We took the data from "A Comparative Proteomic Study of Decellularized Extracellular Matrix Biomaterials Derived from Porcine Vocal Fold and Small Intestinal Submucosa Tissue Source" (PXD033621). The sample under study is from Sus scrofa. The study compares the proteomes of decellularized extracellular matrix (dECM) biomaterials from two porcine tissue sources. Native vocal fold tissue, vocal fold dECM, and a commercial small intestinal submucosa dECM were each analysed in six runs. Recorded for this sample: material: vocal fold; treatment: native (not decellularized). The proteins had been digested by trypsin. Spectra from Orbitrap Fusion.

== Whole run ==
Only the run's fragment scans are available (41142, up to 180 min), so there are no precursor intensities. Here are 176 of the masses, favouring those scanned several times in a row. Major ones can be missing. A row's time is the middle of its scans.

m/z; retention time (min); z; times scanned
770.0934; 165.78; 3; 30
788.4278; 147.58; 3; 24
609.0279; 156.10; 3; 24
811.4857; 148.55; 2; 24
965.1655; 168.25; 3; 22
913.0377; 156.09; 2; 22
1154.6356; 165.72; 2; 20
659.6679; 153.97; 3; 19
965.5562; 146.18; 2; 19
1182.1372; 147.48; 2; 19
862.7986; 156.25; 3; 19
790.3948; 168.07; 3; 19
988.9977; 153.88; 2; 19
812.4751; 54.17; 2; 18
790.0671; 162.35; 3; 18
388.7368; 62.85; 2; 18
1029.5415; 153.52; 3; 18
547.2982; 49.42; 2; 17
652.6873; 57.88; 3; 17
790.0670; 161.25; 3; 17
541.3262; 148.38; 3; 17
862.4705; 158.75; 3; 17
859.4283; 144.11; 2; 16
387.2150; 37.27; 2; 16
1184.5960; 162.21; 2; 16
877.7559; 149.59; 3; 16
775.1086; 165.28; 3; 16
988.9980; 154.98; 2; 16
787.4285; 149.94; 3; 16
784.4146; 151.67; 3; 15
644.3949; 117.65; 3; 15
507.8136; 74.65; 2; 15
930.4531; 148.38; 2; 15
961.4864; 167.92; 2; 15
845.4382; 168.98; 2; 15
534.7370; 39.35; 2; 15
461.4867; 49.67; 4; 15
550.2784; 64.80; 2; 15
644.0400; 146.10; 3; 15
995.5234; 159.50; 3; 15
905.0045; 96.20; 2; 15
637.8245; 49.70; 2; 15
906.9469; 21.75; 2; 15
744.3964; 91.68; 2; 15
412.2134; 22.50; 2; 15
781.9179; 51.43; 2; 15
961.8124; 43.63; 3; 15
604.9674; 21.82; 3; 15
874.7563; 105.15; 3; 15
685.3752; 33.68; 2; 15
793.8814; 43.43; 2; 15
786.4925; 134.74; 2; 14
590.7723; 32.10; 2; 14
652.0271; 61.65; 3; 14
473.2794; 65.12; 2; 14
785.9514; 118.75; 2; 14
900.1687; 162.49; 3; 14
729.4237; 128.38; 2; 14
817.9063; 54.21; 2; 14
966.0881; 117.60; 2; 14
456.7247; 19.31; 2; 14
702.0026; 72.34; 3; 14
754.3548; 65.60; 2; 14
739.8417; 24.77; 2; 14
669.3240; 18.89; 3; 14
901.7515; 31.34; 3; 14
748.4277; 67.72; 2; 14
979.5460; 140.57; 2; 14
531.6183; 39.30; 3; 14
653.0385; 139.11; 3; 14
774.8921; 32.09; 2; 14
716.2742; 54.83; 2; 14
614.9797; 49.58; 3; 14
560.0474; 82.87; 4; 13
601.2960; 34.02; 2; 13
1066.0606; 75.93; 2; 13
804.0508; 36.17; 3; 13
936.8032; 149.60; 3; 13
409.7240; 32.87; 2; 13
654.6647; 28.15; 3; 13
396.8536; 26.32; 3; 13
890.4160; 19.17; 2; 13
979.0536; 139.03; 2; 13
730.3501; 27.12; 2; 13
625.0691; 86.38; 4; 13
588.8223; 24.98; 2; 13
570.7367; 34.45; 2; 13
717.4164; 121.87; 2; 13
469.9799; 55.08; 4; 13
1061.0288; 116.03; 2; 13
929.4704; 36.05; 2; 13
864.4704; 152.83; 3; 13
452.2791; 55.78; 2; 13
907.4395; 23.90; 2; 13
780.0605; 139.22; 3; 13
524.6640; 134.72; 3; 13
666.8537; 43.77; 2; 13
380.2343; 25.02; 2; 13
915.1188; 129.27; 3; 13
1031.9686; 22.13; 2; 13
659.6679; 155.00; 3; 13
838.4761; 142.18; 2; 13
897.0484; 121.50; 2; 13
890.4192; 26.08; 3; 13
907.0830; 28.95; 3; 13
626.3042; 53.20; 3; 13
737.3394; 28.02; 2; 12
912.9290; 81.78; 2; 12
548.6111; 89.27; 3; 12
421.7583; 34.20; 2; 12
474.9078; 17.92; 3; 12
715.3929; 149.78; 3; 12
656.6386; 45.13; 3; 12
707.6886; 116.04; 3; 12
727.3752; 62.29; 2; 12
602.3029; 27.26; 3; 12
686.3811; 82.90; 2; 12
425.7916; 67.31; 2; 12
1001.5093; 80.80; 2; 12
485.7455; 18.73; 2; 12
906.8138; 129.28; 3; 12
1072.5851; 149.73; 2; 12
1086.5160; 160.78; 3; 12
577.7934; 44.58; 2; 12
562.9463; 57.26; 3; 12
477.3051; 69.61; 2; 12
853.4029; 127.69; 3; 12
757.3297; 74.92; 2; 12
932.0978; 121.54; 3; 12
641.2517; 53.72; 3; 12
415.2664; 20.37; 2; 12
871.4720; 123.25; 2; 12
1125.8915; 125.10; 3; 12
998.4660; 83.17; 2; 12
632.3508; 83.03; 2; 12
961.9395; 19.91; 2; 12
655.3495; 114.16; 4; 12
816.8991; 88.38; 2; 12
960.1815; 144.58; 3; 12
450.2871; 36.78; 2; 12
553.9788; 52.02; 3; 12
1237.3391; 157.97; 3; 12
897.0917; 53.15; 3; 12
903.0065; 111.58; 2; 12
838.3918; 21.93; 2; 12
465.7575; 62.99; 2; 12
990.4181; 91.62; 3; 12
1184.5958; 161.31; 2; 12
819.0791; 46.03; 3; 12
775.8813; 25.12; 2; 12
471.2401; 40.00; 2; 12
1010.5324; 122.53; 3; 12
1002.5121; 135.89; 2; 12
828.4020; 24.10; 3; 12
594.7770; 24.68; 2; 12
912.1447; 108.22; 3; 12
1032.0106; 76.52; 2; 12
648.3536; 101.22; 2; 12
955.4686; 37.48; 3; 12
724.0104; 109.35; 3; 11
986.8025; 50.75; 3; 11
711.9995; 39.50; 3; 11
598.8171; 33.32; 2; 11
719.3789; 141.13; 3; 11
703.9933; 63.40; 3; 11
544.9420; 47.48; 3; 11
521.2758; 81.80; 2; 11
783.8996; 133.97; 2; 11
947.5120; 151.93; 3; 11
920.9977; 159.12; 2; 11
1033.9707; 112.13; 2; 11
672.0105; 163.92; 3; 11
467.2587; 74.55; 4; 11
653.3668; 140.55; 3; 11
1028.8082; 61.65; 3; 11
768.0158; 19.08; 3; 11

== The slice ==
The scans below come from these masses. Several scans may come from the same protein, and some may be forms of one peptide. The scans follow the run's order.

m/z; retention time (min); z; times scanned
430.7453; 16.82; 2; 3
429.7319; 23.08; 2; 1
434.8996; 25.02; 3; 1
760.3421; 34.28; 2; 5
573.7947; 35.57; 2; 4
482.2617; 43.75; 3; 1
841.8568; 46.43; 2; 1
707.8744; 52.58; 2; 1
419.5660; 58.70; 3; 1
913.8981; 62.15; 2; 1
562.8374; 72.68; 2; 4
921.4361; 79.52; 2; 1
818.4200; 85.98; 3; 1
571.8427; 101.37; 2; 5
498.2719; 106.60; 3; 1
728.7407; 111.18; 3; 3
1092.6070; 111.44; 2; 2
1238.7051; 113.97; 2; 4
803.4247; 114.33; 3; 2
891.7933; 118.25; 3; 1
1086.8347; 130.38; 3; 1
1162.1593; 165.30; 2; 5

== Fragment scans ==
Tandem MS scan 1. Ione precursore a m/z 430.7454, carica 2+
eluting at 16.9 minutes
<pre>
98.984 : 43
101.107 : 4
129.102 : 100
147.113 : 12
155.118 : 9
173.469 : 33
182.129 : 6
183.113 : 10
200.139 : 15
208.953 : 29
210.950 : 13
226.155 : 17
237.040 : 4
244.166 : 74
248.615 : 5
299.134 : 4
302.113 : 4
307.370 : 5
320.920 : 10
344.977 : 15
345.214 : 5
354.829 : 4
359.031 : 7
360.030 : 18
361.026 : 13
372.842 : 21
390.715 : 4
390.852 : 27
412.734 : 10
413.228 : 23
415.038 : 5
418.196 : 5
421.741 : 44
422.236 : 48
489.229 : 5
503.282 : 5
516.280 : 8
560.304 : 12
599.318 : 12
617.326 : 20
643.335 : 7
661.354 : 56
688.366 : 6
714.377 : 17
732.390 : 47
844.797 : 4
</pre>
Possible sequences: {"KATGSATPK": "99%"}
Assignments: a1 = 101.11, y1-H2O = 129.10, y1 = 147.11, b2-H2O = 182.13, b2-NH3 = 183.11, b2 = 200.14, y2-H2O = 226.16, y2 = 244.17, y3 = 345.21, precursor-H2O^2+ = 421.74, precursor-NH3^2+ = 422.24, y5 = 503.28, b6 = 516.28, y6 = 560.30, b7-H2O = 599.32, b7 = 617.33, y7 = 661.35, b8 = 714.38, y8 = 732.39

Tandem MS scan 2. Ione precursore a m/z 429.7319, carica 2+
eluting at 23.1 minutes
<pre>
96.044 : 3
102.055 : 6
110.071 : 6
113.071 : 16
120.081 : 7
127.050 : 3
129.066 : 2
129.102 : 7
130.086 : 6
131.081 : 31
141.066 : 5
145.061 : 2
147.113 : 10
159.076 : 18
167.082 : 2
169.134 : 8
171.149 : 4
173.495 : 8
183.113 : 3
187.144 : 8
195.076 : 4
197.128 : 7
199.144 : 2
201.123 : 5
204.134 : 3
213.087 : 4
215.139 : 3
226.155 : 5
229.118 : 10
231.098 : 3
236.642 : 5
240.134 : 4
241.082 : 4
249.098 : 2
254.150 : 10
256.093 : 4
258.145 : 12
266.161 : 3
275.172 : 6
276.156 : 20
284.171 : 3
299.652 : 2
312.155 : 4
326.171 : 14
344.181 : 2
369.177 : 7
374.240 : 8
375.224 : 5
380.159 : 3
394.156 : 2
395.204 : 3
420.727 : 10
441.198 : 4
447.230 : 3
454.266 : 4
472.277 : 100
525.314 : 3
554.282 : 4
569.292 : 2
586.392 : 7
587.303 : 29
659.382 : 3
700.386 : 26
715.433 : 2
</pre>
Possible sequences: {"GTLDPVEK": "99%"}
Assignments: imm E = 102.06, y1-H2O = 129.10, y1-NH3 = 130.09, a2 = 131.08, b2-H2O = 141.07, y1 = 147.11, b2 = 159.08, int(PV-CO) = 169.13, int(TL-CO) = 187.14, int(PV) = 197.13, int(LD-CO) = 201.12, int(DP) = 213.09, int(TL) = 215.14, int(LD) = 229.12, y4^2+ = 236.64, b3-H2O = 254.15, y2-H2O = 258.15, y2 = 276.16, int(DPV) = 312.16, int(LDP) = 326.17, b4-H2O = 369.18, y3 = 375.22, precursor-H2O^2+ = 420.73, int(DPVE) = 441.20, y4-H2O = 454.27, y4 = 472.28, y5-H2O = 569.29, y5 = 587.30, y6 = 700.39

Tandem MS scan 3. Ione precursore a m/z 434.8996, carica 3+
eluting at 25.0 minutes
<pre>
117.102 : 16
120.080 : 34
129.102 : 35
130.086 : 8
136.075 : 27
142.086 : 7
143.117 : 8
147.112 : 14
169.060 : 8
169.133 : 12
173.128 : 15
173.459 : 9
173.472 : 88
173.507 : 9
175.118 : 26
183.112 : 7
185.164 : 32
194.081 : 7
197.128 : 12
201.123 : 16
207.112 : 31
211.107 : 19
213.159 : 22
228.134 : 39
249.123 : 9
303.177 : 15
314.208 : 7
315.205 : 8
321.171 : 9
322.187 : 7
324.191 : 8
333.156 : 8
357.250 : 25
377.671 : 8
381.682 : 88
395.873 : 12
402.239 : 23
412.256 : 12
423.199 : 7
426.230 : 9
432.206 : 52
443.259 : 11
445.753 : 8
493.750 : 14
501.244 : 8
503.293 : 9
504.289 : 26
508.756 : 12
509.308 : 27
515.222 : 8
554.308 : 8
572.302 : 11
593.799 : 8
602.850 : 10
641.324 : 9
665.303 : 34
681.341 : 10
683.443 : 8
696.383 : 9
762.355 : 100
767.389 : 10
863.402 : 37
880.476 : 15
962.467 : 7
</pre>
Possible sequences: {"VQLVTPC[+58.0055]GSGKR": "99%"}
Assignments: y1 = 175.12, b2-NH3 = 211.11, b2 = 228.13, int(LVT) = 314.21, b3-NH3 = 324.19, y6^2+ = 333.16, y7^2+ = 381.68, y8-H2O^2+ = 423.20, y8^2+ = 432.21, y5 = 504.29, y11-NH3^2+ = 593.80, y6 = 665.30, y7 = 762.36, y8 = 863.40, y9 = 962.47

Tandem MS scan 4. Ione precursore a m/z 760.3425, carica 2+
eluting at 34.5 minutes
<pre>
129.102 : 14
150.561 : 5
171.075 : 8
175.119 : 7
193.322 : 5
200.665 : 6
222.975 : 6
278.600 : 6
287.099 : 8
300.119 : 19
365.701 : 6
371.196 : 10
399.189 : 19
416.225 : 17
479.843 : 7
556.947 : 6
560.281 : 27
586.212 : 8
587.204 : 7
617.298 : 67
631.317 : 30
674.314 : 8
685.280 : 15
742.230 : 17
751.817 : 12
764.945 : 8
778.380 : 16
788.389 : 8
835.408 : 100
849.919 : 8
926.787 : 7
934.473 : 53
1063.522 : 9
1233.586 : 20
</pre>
Possible sequences: no peptide assigned

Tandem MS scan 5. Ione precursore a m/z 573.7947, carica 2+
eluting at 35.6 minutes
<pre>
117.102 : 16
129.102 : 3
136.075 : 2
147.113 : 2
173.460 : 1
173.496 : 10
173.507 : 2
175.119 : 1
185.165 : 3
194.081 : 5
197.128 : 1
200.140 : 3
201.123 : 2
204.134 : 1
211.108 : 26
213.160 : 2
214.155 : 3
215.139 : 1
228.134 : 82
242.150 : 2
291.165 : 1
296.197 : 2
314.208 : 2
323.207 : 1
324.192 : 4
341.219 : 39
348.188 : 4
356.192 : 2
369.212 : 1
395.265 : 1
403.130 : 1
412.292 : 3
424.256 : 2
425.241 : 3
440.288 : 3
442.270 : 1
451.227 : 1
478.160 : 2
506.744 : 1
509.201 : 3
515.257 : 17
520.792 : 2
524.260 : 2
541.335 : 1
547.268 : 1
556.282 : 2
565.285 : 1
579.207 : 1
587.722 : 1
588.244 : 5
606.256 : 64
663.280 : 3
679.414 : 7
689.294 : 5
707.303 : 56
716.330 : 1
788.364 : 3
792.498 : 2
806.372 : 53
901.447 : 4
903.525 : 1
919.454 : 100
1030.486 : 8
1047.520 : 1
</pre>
Against scan 3, this peptide measures about 156.10 Da lighter. The peaks in common include scan 3's b2. Moved by the same mass: scan 3's y5 to 348.19 (y4 here), y6 to 509.20 (y5 here), y7 to 606.26 (y6 here), y8 to 707.30 (y7 here), y9 to 806.37 (y8 here).
Possible sequences: {"VQLVTPC[+58.0055]GSGK": "99%"}
Assignments: y1-H2O = 129.10, y1 = 147.11, int(LV-CO) = 185.17, a2 = 200.14, int(VT) = 201.12, y2 = 204.13, b2-NH3 = 211.11, int(LV) = 213.16, int(QL-CO) = 214.16, b2 = 228.13, int(QL) = 242.15, y3 = 291.17, int(LVT-H2O) = 296.20, int(LVT) = 314.21, b3-H2O = 323.21, b3-NH3 = 324.19, b3 = 341.22, y4 = 348.19, int(PC[+58.0055]GS) = 403.13, a4 = 412.29, b4 = 440.29, y9-H2O^2+ = 451.23, y5 = 509.20, y10-H2O^2+ = 515.26, y10^2+ = 524.26, b5 = 541.34, precursor-NH3^2+ = 565.29, y6-H2O = 588.24, y6 = 606.26, y7-H2O = 689.29, y7 = 707.30, y8-H2O = 788.36, y8 = 806.37, y9-H2O = 901.45, y9 = 919.45, y10-NH3 = 1030.49, y10 = 1047.52

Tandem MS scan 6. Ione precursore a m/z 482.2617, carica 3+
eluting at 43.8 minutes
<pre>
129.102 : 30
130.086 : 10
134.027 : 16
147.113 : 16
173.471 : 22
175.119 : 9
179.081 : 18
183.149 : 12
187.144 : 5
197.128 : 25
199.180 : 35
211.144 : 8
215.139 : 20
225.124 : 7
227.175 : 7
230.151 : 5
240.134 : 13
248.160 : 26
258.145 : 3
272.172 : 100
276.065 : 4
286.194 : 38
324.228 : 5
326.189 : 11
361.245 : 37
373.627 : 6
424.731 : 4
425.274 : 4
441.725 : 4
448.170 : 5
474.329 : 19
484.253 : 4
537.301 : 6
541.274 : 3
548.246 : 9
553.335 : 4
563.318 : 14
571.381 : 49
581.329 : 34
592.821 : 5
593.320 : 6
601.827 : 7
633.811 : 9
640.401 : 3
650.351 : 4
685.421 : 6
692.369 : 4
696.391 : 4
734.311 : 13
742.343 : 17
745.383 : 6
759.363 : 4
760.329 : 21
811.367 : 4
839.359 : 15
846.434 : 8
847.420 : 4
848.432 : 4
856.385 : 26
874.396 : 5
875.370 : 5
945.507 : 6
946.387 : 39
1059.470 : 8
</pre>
Possible sequences: {"ELEKVC[+58.0055]NPIITK": "99%"}
Assignments: y1-H2O = 129.10, y1-NH3 = 130.09, y1 = 147.11, a2 = 215.14, b2-H2O = 225.12, y2-H2O = 230.15, y2 = 248.16, y5^2+ = 286.19, int(PII) = 324.23, y3 = 361.25, int(PIIT) = 425.27, y4 = 474.33, y9^2+ = 537.30, y5 = 571.38, b5-H2O = 581.33, y10-H2O^2+ = 592.82, y10-H2O^2+ isotope = 593.32, y10^2+ = 601.83, y6 = 685.42, b6-H2O = 742.34, y7 = 846.43, b7-H2O = 856.39, b7 = 874.40, y8 = 945.51

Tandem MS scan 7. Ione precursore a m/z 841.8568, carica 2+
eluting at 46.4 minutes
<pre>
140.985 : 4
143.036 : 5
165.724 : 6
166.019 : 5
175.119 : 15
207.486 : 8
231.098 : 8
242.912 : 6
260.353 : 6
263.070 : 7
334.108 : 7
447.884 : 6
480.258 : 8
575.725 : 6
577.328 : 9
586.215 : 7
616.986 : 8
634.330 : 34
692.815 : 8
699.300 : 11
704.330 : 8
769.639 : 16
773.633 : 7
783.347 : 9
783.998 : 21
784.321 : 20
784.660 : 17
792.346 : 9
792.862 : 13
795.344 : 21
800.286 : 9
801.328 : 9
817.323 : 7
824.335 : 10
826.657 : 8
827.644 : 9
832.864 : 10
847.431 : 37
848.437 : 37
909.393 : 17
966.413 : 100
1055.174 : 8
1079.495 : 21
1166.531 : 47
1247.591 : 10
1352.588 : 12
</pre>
Possible sequences: {"AGSDGESIGNC[+58.0055]PFSQR": "99%"}
Assignments: y1 = 175.12, b7-H2O = 586.22, y5 = 634.33, b8-H2O = 699.30, y6 = 795.34, precursor-H2O^2+ = 832.86, y7 = 909.39, y8 = 966.41, y9 = 1079.50, y10 = 1166.53, y12 = 1352.59

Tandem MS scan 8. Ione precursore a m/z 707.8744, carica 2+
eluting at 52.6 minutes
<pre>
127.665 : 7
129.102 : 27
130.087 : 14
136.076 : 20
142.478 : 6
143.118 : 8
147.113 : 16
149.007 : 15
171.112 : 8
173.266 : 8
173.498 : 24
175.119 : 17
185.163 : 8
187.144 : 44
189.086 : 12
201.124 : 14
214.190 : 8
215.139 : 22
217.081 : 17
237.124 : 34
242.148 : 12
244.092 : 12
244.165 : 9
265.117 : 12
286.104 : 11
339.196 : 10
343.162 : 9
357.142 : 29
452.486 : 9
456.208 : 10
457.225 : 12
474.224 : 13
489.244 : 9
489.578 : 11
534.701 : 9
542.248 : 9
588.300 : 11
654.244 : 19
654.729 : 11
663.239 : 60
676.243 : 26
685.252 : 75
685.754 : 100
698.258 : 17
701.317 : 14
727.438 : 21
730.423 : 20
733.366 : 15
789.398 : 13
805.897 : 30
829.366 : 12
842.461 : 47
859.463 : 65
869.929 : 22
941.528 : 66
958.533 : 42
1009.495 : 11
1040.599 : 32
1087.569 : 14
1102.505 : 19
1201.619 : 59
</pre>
Possible sequences: {"SESAVVDGPILAEK": "90%"}
Assignments: y1-H2O = 129.10, y1-NH3 = 130.09, y1 = 147.11, a2 = 189.09, b2 = 217.08, b3-H2O = 286.10, b4-H2O = 357.14, b5-H2O = 456.21, b5 = 474.22, y7 = 727.44, y8 = 842.46, y9 = 941.53, y10 = 1040.60

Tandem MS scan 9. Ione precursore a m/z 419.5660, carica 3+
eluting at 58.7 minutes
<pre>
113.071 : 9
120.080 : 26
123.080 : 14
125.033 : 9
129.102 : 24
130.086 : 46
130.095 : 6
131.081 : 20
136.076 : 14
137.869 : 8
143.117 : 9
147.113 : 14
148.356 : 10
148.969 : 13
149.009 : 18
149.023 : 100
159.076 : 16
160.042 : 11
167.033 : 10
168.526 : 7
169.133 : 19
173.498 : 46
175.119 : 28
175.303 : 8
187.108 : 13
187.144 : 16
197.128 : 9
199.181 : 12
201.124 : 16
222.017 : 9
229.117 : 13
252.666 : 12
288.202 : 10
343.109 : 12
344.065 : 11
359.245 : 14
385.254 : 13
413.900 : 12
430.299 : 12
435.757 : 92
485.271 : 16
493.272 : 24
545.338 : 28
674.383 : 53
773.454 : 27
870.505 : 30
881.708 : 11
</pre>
Against scan 2, the neutral mass is about 398.23 Da heavier. Shared peaks include that scan's b2. Shifted by that mass, divided by the ion's charge: that scan's y1 to 545.34 (y4 here), y2 to 674.38 (y5 here), y3 to 773.45 (y6 here), y4 to 870.51 (y7 here), y4^2+ to 435.76 (y7^2+ here).
Possible sequences: {"GTLDPVEK[+58.0055]ALR": "75%"}
Assignments: a2 = 131.08, b2 = 159.08, y1 = 175.12, y2 = 288.20, y3 = 359.25, y7^2+ = 435.76, y8^2+ = 493.27, y4 = 545.34, y5 = 674.38, y6 = 773.45, y7 = 870.51

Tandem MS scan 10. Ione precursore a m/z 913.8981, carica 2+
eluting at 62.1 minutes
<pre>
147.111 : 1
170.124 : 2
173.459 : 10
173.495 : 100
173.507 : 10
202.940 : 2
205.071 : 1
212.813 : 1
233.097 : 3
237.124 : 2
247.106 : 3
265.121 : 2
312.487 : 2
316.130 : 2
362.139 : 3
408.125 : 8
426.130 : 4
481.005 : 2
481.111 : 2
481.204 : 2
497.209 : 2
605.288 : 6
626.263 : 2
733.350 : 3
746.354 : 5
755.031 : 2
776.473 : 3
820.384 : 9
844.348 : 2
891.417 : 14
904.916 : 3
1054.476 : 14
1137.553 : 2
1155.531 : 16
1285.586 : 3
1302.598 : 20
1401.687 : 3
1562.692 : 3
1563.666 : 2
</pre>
Possible sequences: {"YTC[+58.0055]VFTYASQGGTNEK": "99%"}
Assignments: y1 = 147.11, a2 = 237.12, b2-H2O = 247.11, b2 = 265.12, int(TC[+58.0055]V) = 362.14, b3-H2O = 408.13, b3 = 426.13, y6 = 605.29, y7 = 733.35, y8 = 820.38, y9 = 891.42, y10 = 1054.48, y11 = 1155.53, y12-NH3 = 1285.59, y12 = 1302.60, y13 = 1401.69, y14 = 1562.69

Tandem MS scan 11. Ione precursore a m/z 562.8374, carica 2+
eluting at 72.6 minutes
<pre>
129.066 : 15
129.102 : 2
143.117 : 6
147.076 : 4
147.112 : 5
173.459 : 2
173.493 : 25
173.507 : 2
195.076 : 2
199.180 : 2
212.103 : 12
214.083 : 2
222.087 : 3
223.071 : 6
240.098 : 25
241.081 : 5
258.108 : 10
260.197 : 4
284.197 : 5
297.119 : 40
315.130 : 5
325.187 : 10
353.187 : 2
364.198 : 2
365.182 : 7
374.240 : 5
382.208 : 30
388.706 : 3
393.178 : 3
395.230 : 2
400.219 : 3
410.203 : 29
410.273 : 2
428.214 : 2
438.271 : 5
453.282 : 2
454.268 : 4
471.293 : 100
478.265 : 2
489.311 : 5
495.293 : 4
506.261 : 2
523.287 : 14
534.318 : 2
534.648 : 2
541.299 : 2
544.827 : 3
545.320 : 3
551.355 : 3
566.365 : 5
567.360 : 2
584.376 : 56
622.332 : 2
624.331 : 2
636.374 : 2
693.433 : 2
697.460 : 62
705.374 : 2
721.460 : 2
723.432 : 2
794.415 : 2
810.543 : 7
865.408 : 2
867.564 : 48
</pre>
Possible sequences: {"EQGLLLPNIK": "99%"}
Assignments: y1-H2O = 129.10, y1 = 147.11, int(PN) = 212.10, b2-H2O = 240.10, b2-NH3 = 241.08, b2 = 258.11, y2 = 260.20, int(GLL) = 284.20, b3-H2O = 297.12, b3 = 315.13, int(LPN) = 325.19, y3 = 374.24, a4 = 400.22, b4-H2O = 410.20, b4 = 428.21, int(LLPN) = 438.27, y4-H2O = 453.28, y4-NH3 = 454.27, y4 = 471.29, b5-H2O = 523.29, b5 = 541.30, y5 = 584.38, b6-H2O = 636.37, y6 = 697.46, y7 = 810.54, y8 = 867.56

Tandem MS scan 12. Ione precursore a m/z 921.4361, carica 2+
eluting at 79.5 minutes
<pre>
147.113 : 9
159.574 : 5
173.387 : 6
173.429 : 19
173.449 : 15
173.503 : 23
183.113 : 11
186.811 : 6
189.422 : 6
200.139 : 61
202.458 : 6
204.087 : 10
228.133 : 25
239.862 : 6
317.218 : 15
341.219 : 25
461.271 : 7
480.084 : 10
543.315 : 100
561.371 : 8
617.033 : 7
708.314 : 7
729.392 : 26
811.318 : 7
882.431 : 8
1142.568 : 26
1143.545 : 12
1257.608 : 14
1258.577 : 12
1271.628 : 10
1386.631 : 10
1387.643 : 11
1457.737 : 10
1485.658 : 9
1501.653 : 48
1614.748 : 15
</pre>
Possible sequences: {"NLIDEDGNNQWPEGLK": "99%"}
Assignments: y1 = 147.11, a2 = 200.14, b2 = 228.13, y3 = 317.22, b3 = 341.22, y5 = 543.32, y6 = 729.39, y10 = 1142.57, y12 = 1386.63, y12 isotope = 1387.64, y13 = 1501.65, y14 = 1614.75

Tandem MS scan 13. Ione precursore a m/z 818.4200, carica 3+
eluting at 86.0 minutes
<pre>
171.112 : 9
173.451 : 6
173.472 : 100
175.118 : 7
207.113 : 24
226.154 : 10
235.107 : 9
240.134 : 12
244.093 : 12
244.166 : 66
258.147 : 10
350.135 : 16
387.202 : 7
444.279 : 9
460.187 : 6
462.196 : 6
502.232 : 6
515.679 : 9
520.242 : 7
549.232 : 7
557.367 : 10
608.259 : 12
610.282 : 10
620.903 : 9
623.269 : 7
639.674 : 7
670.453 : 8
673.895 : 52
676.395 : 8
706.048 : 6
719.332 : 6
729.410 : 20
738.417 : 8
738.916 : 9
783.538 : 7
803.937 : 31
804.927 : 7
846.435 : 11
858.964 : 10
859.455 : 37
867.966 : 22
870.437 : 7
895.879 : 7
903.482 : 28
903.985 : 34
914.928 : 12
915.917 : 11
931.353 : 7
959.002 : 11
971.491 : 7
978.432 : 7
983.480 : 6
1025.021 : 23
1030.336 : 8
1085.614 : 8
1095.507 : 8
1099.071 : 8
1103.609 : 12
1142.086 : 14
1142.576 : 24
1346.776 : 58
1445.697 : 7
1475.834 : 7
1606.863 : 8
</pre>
Possible sequences: {"GISFDQAQMEPSQNHLLLTVPK": "99%"}
Assignments: b2 = 171.11, int(SF-CO) = 207.11, y2-H2O = 226.15, int(SF) = 235.11, b3-H2O = 240.13, int(DQ) = 244.09, y2 = 244.17, b3 = 258.15, int(SFD) = 350.14, b4-H2O = 387.20, y4 = 444.28, int(AQME) = 460.19, int(FDQA) = 462.20, b5-H2O = 502.23, b5 = 520.24, y5 = 557.37, y6 = 670.45, y12^2+ = 673.90, b7 = 719.33, y13-H2O^2+ = 729.41, y13^2+ = 738.42, y13^2+ isotope = 738.92, y7 = 783.54, y14^2+ = 803.94, y15-H2O^2+ = 858.96, y15-NH3^2+ = 859.46, y15^2+ = 867.97, y16^2+ = 903.48, y16^2+ isotope = 903.99, y17-NH3^2+ = 959.00, b9 = 978.43, y18^2+ = 1025.02, y20^2+ = 1142.09, y12 = 1346.78, y13 = 1475.83, y14 = 1606.86

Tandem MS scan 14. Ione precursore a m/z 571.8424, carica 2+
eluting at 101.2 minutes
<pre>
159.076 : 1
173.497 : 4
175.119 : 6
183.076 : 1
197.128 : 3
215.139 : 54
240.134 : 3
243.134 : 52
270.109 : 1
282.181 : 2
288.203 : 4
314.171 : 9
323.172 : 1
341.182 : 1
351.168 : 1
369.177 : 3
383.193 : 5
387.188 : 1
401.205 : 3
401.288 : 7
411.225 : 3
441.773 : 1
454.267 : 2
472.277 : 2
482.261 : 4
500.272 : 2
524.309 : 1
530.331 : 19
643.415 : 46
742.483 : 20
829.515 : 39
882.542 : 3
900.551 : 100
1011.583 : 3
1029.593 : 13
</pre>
Possible sequences: {"LEASVLELLR": "99%"}
Assignments: int(AS) = 159.08, y1 = 175.12, a2 = 215.14, b2 = 243.13, y2 = 288.20, b3 = 314.17, b4-H2O = 383.19, int(EASV) = 387.19, b4 = 401.21, y3 = 401.29, y8-H2O^2+ = 441.77, a5 = 472.28, b5-H2O = 482.26, b5 = 500.27, y4 = 530.33, y5 = 643.42, y6 = 742.48, y7 = 829.52, y8-H2O = 882.54, y8 = 900.55, y9-H2O = 1011.58, y9 = 1029.59

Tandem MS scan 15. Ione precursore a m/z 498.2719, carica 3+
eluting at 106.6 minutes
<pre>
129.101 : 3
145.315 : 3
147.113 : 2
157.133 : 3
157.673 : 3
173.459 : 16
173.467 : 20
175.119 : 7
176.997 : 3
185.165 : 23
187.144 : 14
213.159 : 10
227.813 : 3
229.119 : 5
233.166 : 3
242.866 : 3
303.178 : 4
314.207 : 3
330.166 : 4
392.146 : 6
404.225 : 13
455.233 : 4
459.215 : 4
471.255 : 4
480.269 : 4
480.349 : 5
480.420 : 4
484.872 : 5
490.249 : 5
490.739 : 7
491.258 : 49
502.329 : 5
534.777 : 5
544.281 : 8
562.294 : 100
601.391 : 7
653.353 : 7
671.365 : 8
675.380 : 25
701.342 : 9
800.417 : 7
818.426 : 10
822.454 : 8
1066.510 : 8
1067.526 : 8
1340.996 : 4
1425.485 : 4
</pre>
Possible sequences: {"LVTLDEFLASTQR": "99%"}
Assignments: y1 = 175.12, a2 = 185.17, b2 = 213.16, int(LD) = 229.12, y2 = 303.18, b3 = 314.21, int(TLD) = 330.17, int(DEF) = 392.15, y3 = 404.23, y4 = 491.26, y5-H2O = 544.28, y5 = 562.29, b6-H2O = 653.35, b6 = 671.37, y6 = 675.38, b7-H2O = 800.42, b7 = 818.43, y7 = 822.45, y9 = 1066.51

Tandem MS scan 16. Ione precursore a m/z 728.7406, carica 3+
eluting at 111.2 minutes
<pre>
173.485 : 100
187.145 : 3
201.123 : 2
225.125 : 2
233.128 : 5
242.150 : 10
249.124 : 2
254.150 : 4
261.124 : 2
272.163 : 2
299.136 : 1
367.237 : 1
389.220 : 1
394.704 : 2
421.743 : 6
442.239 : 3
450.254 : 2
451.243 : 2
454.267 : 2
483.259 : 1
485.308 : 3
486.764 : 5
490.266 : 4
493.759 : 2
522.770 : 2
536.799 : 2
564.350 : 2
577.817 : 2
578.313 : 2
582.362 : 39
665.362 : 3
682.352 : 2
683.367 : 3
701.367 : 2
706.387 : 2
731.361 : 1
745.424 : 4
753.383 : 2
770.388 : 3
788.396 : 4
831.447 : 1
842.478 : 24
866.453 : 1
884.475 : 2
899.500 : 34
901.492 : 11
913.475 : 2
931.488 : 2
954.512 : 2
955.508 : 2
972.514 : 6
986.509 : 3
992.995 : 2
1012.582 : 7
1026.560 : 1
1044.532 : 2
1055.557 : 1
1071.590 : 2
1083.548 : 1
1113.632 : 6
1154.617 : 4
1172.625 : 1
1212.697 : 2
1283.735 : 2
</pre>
Possible sequences: {"LQFTPNSIAVTLGPYPPGLAK": "99%"}
Assignments: y2-NH3 = 201.12, b2-NH3 = 225.13, int(PY-CO) = 233.13, b2 = 242.15, int(FT) = 249.12, int(SIA-H2O) = 254.15, int(PY) = 261.12, int(SIA) = 272.16, int(PNS) = 299.14, b3 = 389.22, y8^2+ = 421.74, y9^2+ = 450.25, int(PNSIA) = 483.26, y5 = 485.31, b4 = 490.27, y6 = 582.36, b6 = 701.37, y7 = 745.42, b7-H2O = 770.39, b7 = 788.40, y8 = 842.48, y9 = 899.50, b9-H2O = 954.51, b9 = 972.51, y10 = 1012.58, b10 = 1071.59, y11 = 1113.63, b11-H2O = 1154.62, b11 = 1172.63, y12 = 1212.70, y13 = 1283.74

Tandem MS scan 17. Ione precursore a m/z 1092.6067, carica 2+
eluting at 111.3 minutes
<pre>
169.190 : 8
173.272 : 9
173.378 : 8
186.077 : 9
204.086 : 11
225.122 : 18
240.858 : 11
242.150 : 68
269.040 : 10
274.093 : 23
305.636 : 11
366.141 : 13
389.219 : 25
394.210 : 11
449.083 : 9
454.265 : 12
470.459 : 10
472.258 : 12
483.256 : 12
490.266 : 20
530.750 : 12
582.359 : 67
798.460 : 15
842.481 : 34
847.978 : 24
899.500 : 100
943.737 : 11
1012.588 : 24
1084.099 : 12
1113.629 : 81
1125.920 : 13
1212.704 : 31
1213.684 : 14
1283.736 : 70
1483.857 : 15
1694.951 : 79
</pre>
Same neutral mass as scan 16, in a different charge state and at about the same time. Recurring here: scan 16's b4, y6, y8, y9, y10, y11, y12 and y13.
Possible sequences: {"LQFTPNSIAVTLGPYPPGLAK": "99%"}
Assignments: b2-NH3 = 225.12, b2 = 242.15, b3 = 389.22, b4-H2O = 472.26, int(PNSIA) = 483.26, b4 = 490.27, y6 = 582.36, y8 = 842.48, y17^2+ = 847.98, y9 = 899.50, y10 = 1012.59, precursor-NH3^2+ = 1084.10, y11 = 1113.63, y12 = 1212.70, y13 = 1283.74, y15 = 1483.86, y17 = 1694.95

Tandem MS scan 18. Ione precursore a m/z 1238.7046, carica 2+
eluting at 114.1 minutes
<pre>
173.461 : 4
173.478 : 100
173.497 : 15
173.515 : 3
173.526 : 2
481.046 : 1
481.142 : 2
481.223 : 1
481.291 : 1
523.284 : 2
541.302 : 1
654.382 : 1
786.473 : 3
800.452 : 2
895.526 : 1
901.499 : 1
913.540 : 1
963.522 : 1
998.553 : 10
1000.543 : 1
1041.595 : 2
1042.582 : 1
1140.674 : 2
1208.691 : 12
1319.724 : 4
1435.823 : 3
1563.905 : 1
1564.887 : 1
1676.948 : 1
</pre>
Possible sequences: {"LQGLGHPPLHRLRSSSLPGVQAR": "60%", "VTSASILQLQVQPLPNGQELLVK via the M+1 peak": "10%"}
More than one peptide fits the precursor and some of the fragments.
Assignments for the first candidate: b8 = 800.45, b9-H2O = 895.53, b9 = 913.54, y14 = 1563.91, y15 = 1676.95

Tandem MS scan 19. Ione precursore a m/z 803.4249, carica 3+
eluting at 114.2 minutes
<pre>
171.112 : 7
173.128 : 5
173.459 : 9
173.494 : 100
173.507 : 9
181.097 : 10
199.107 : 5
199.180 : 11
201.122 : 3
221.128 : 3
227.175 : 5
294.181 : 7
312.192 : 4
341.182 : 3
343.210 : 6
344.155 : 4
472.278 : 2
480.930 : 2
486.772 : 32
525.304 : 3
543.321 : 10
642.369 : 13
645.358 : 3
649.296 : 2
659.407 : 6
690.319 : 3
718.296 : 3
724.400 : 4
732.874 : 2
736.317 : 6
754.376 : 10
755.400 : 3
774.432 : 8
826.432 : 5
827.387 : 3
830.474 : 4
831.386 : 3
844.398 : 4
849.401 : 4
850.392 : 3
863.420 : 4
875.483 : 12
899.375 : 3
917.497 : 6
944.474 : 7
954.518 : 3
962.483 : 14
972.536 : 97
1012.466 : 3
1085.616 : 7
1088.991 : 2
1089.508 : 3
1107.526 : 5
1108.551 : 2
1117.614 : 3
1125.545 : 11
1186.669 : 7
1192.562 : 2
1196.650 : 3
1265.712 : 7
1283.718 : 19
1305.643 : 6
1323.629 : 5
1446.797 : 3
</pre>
Possible sequences: {"LLSSAFDEVYPTLPTDVQTAIK": "99%"}
Assignments: int(PT-CO) = 171.11, int(LS-CO) = 173.13, int(PT-H2O) = 181.10, int(PT) = 199.11, a2 = 199.18, int(LS) = 201.12, b2 = 227.18, int(PTL-H2O) = 294.18, int(PTL) = 312.19, b5 = 472.28, y9^2+ = 486.77, y10^2+ = 543.32, y12^2+ = 642.37, y6 = 659.41, y7 = 774.43, b8 = 863.42, y8 = 875.48, b9-H2O = 944.47, y9-H2O = 954.52, b9 = 962.48, y9 = 972.54, y10 = 1085.62, b10-H2O = 1107.53, b10 = 1125.55, y11 = 1186.67, y12-H2O = 1265.71, y12 = 1283.72, b12-H2O = 1305.64, b12 = 1323.63, y13 = 1446.80

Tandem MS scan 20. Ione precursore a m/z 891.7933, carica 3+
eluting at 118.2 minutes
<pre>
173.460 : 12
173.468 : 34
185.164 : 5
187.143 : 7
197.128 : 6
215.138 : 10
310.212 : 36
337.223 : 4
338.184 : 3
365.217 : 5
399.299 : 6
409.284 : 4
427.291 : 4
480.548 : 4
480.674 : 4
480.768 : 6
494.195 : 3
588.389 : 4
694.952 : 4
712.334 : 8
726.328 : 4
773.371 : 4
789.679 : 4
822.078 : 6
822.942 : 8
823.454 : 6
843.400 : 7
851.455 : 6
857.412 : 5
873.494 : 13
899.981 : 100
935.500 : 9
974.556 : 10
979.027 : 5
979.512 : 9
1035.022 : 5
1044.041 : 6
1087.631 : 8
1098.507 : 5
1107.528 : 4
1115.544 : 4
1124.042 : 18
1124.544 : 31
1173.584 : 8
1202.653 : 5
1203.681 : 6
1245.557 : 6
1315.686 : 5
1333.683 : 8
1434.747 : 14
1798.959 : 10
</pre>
Possible sequences: {"LTLVC[+58.0055]ESAPGPITMDLTGDLEALKK": "99%"}
Assignments: a2 = 187.14, b2-H2O = 197.13, b2 = 215.14, b3-H2O = 310.21, int(PGPI) = 365.22, b4-H2O = 409.28, b4 = 427.29, y15^2+ = 822.94, y16^2+ = 851.46, b8-H2O = 857.41, y8 = 873.49, y17^2+ = 899.98, y18^2+ = 935.50, y9 = 974.56, y19^2+ = 979.03, y20-NH3^2+ = 1035.02, y10 = 1087.63, y21-NH3^2+ = 1115.54, y21^2+ = 1124.04, y21^2+ isotope = 1124.54, y22^2+ = 1173.58, y11 = 1202.65, y12-H2O = 1315.69, y12 = 1333.68, y13 = 1434.75, y17 = 1798.96

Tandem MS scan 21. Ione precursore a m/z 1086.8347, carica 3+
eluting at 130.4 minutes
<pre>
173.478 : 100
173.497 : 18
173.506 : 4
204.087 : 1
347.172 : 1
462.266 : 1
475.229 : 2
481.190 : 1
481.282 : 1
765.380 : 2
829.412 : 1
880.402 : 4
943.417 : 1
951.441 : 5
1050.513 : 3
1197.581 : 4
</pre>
Possible sequences: {"AGFAQPSGLSVASEDPWSC[+58.0055]LFVADSESSTVR": "90%"}
Assignments: b4 = 347.17, y4 = 462.27, b5 = 475.23, y7 = 765.38, b9 = 829.41, y8 = 880.40, y9 = 951.44, y10 = 1050.51, y11 = 1197.58

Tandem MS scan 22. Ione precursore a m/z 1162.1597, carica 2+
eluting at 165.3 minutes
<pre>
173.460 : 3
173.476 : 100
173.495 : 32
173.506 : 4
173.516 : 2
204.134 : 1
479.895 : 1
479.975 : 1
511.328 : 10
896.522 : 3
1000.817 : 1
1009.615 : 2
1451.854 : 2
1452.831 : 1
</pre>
Possible sequences: {"SSGLDLSLVTDLLLGQSLPPLGK": "60%"}
Assignments: y2 = 204.13, y5 = 511.33, y9 = 896.52, y10 = 1009.62, y14 = 1451.85

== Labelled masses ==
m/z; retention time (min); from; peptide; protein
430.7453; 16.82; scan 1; KATGSATPK; a variant or close relative of H2BC9
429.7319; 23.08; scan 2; GTLDPVEK; Heat shock cognate 71 kDa protein isoform X1 (A0A480ECX1)
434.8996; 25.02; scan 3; VQLVTPC[+58.0055]GSGKR; BPIFB5
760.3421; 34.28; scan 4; not assigned; -
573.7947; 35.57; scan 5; VQLVTPC[+58.0055]GSGK; BPIFB5
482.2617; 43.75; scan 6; ELEKVC[+58.0055]NPIITK; Heat shock cognate 71 kDa protein isoform X1 (A0A480ECX1)
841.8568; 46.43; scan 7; AGSDGESIGNC[+58.0055]PFSQR; CLIC4
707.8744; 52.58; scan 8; SESAVVDGPILAEK; NHL repeat-containing protein 2 (A0A8D1FWK4)
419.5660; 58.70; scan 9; GTLDPVEK[+58.0055]ALR (uncertain); Heat shock cognate 71 kDa protein isoform X1 (A0A480ECX1), if the peptide is right
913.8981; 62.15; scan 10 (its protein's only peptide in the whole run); YTC[+58.0055]VFTYASQGGTNEK; MYDGF (rests on one peptide)
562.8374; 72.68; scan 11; EQGLLLPNIK; BPIFB5
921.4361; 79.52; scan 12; NLIDEDGNNQWPEGLK; IPO5
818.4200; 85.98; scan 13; GISFDQAQMEPSQNHLLLTVPK; BPIFB5
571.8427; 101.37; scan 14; LEASVLELLR; BPIFB5
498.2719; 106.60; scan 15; LVTLDEFLASTQR; NUCB1
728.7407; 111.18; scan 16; LQFTPNSIAVTLGPYPPGLAK; BPIFB5
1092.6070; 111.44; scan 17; LQFTPNSIAVTLGPYPPGLAK; BPIFB5
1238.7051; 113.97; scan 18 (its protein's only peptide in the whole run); LQGLGHPPLHRLRSSSLPGVQAR (uncertain); a variant or close relative of Tensin 1 (A0A8D1EGZ7), if the peptide is right (rests on one peptide)
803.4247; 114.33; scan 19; LLSSAFDEVYPTLPTDVQTAIK; IPO5
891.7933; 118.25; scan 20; LTLVC[+58.0055]ESAPGPITMDLTGDLEALKK; Rho GDP-dissociation inhibitor 2 (A0A8D1SBT4)
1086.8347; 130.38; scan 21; AGFAQPSGLSVASEDPWSC[+58.0055]LFVADSESSTVR; NHL repeat-containing protein 2 (A0A8D1FWK4)
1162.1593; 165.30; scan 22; SSGLDLSLVTDLLLGQSLPPLGK (uncertain); BPIFB5, if the peptide is right

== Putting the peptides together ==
- Scans 2 and 6: 2 peptides of Heat shock cognate 71 kDa protein isoform X1 (A0A480ECX1). These scans cover residues 312-319 and 598-609 of its 646 residues. Scan 9 may belong here too.
- Scans 3, 5, 11, 13, 14, 16 and 17: 6 peptides of Long palate lung and nasal epithelium protein 5 (BPIFB5, A0A4X1T131). These scans cover residues 265-276, 413-433, 438-447 and 460-491 of its 492 residues. Scan 22 may belong here too.
- Scans 8 and 21: 2 peptides of NHL repeat-containing protein 2 (A0A8D1FWK4). These scans cover residues 407-437 and 574-587 of its 725 residues.
- Scans 12 and 19: 2 peptides of Importin 5 (IPO5, A0A5G2RIC0). These scans cover residues 69-90 and 119-134 of its 1127 residues.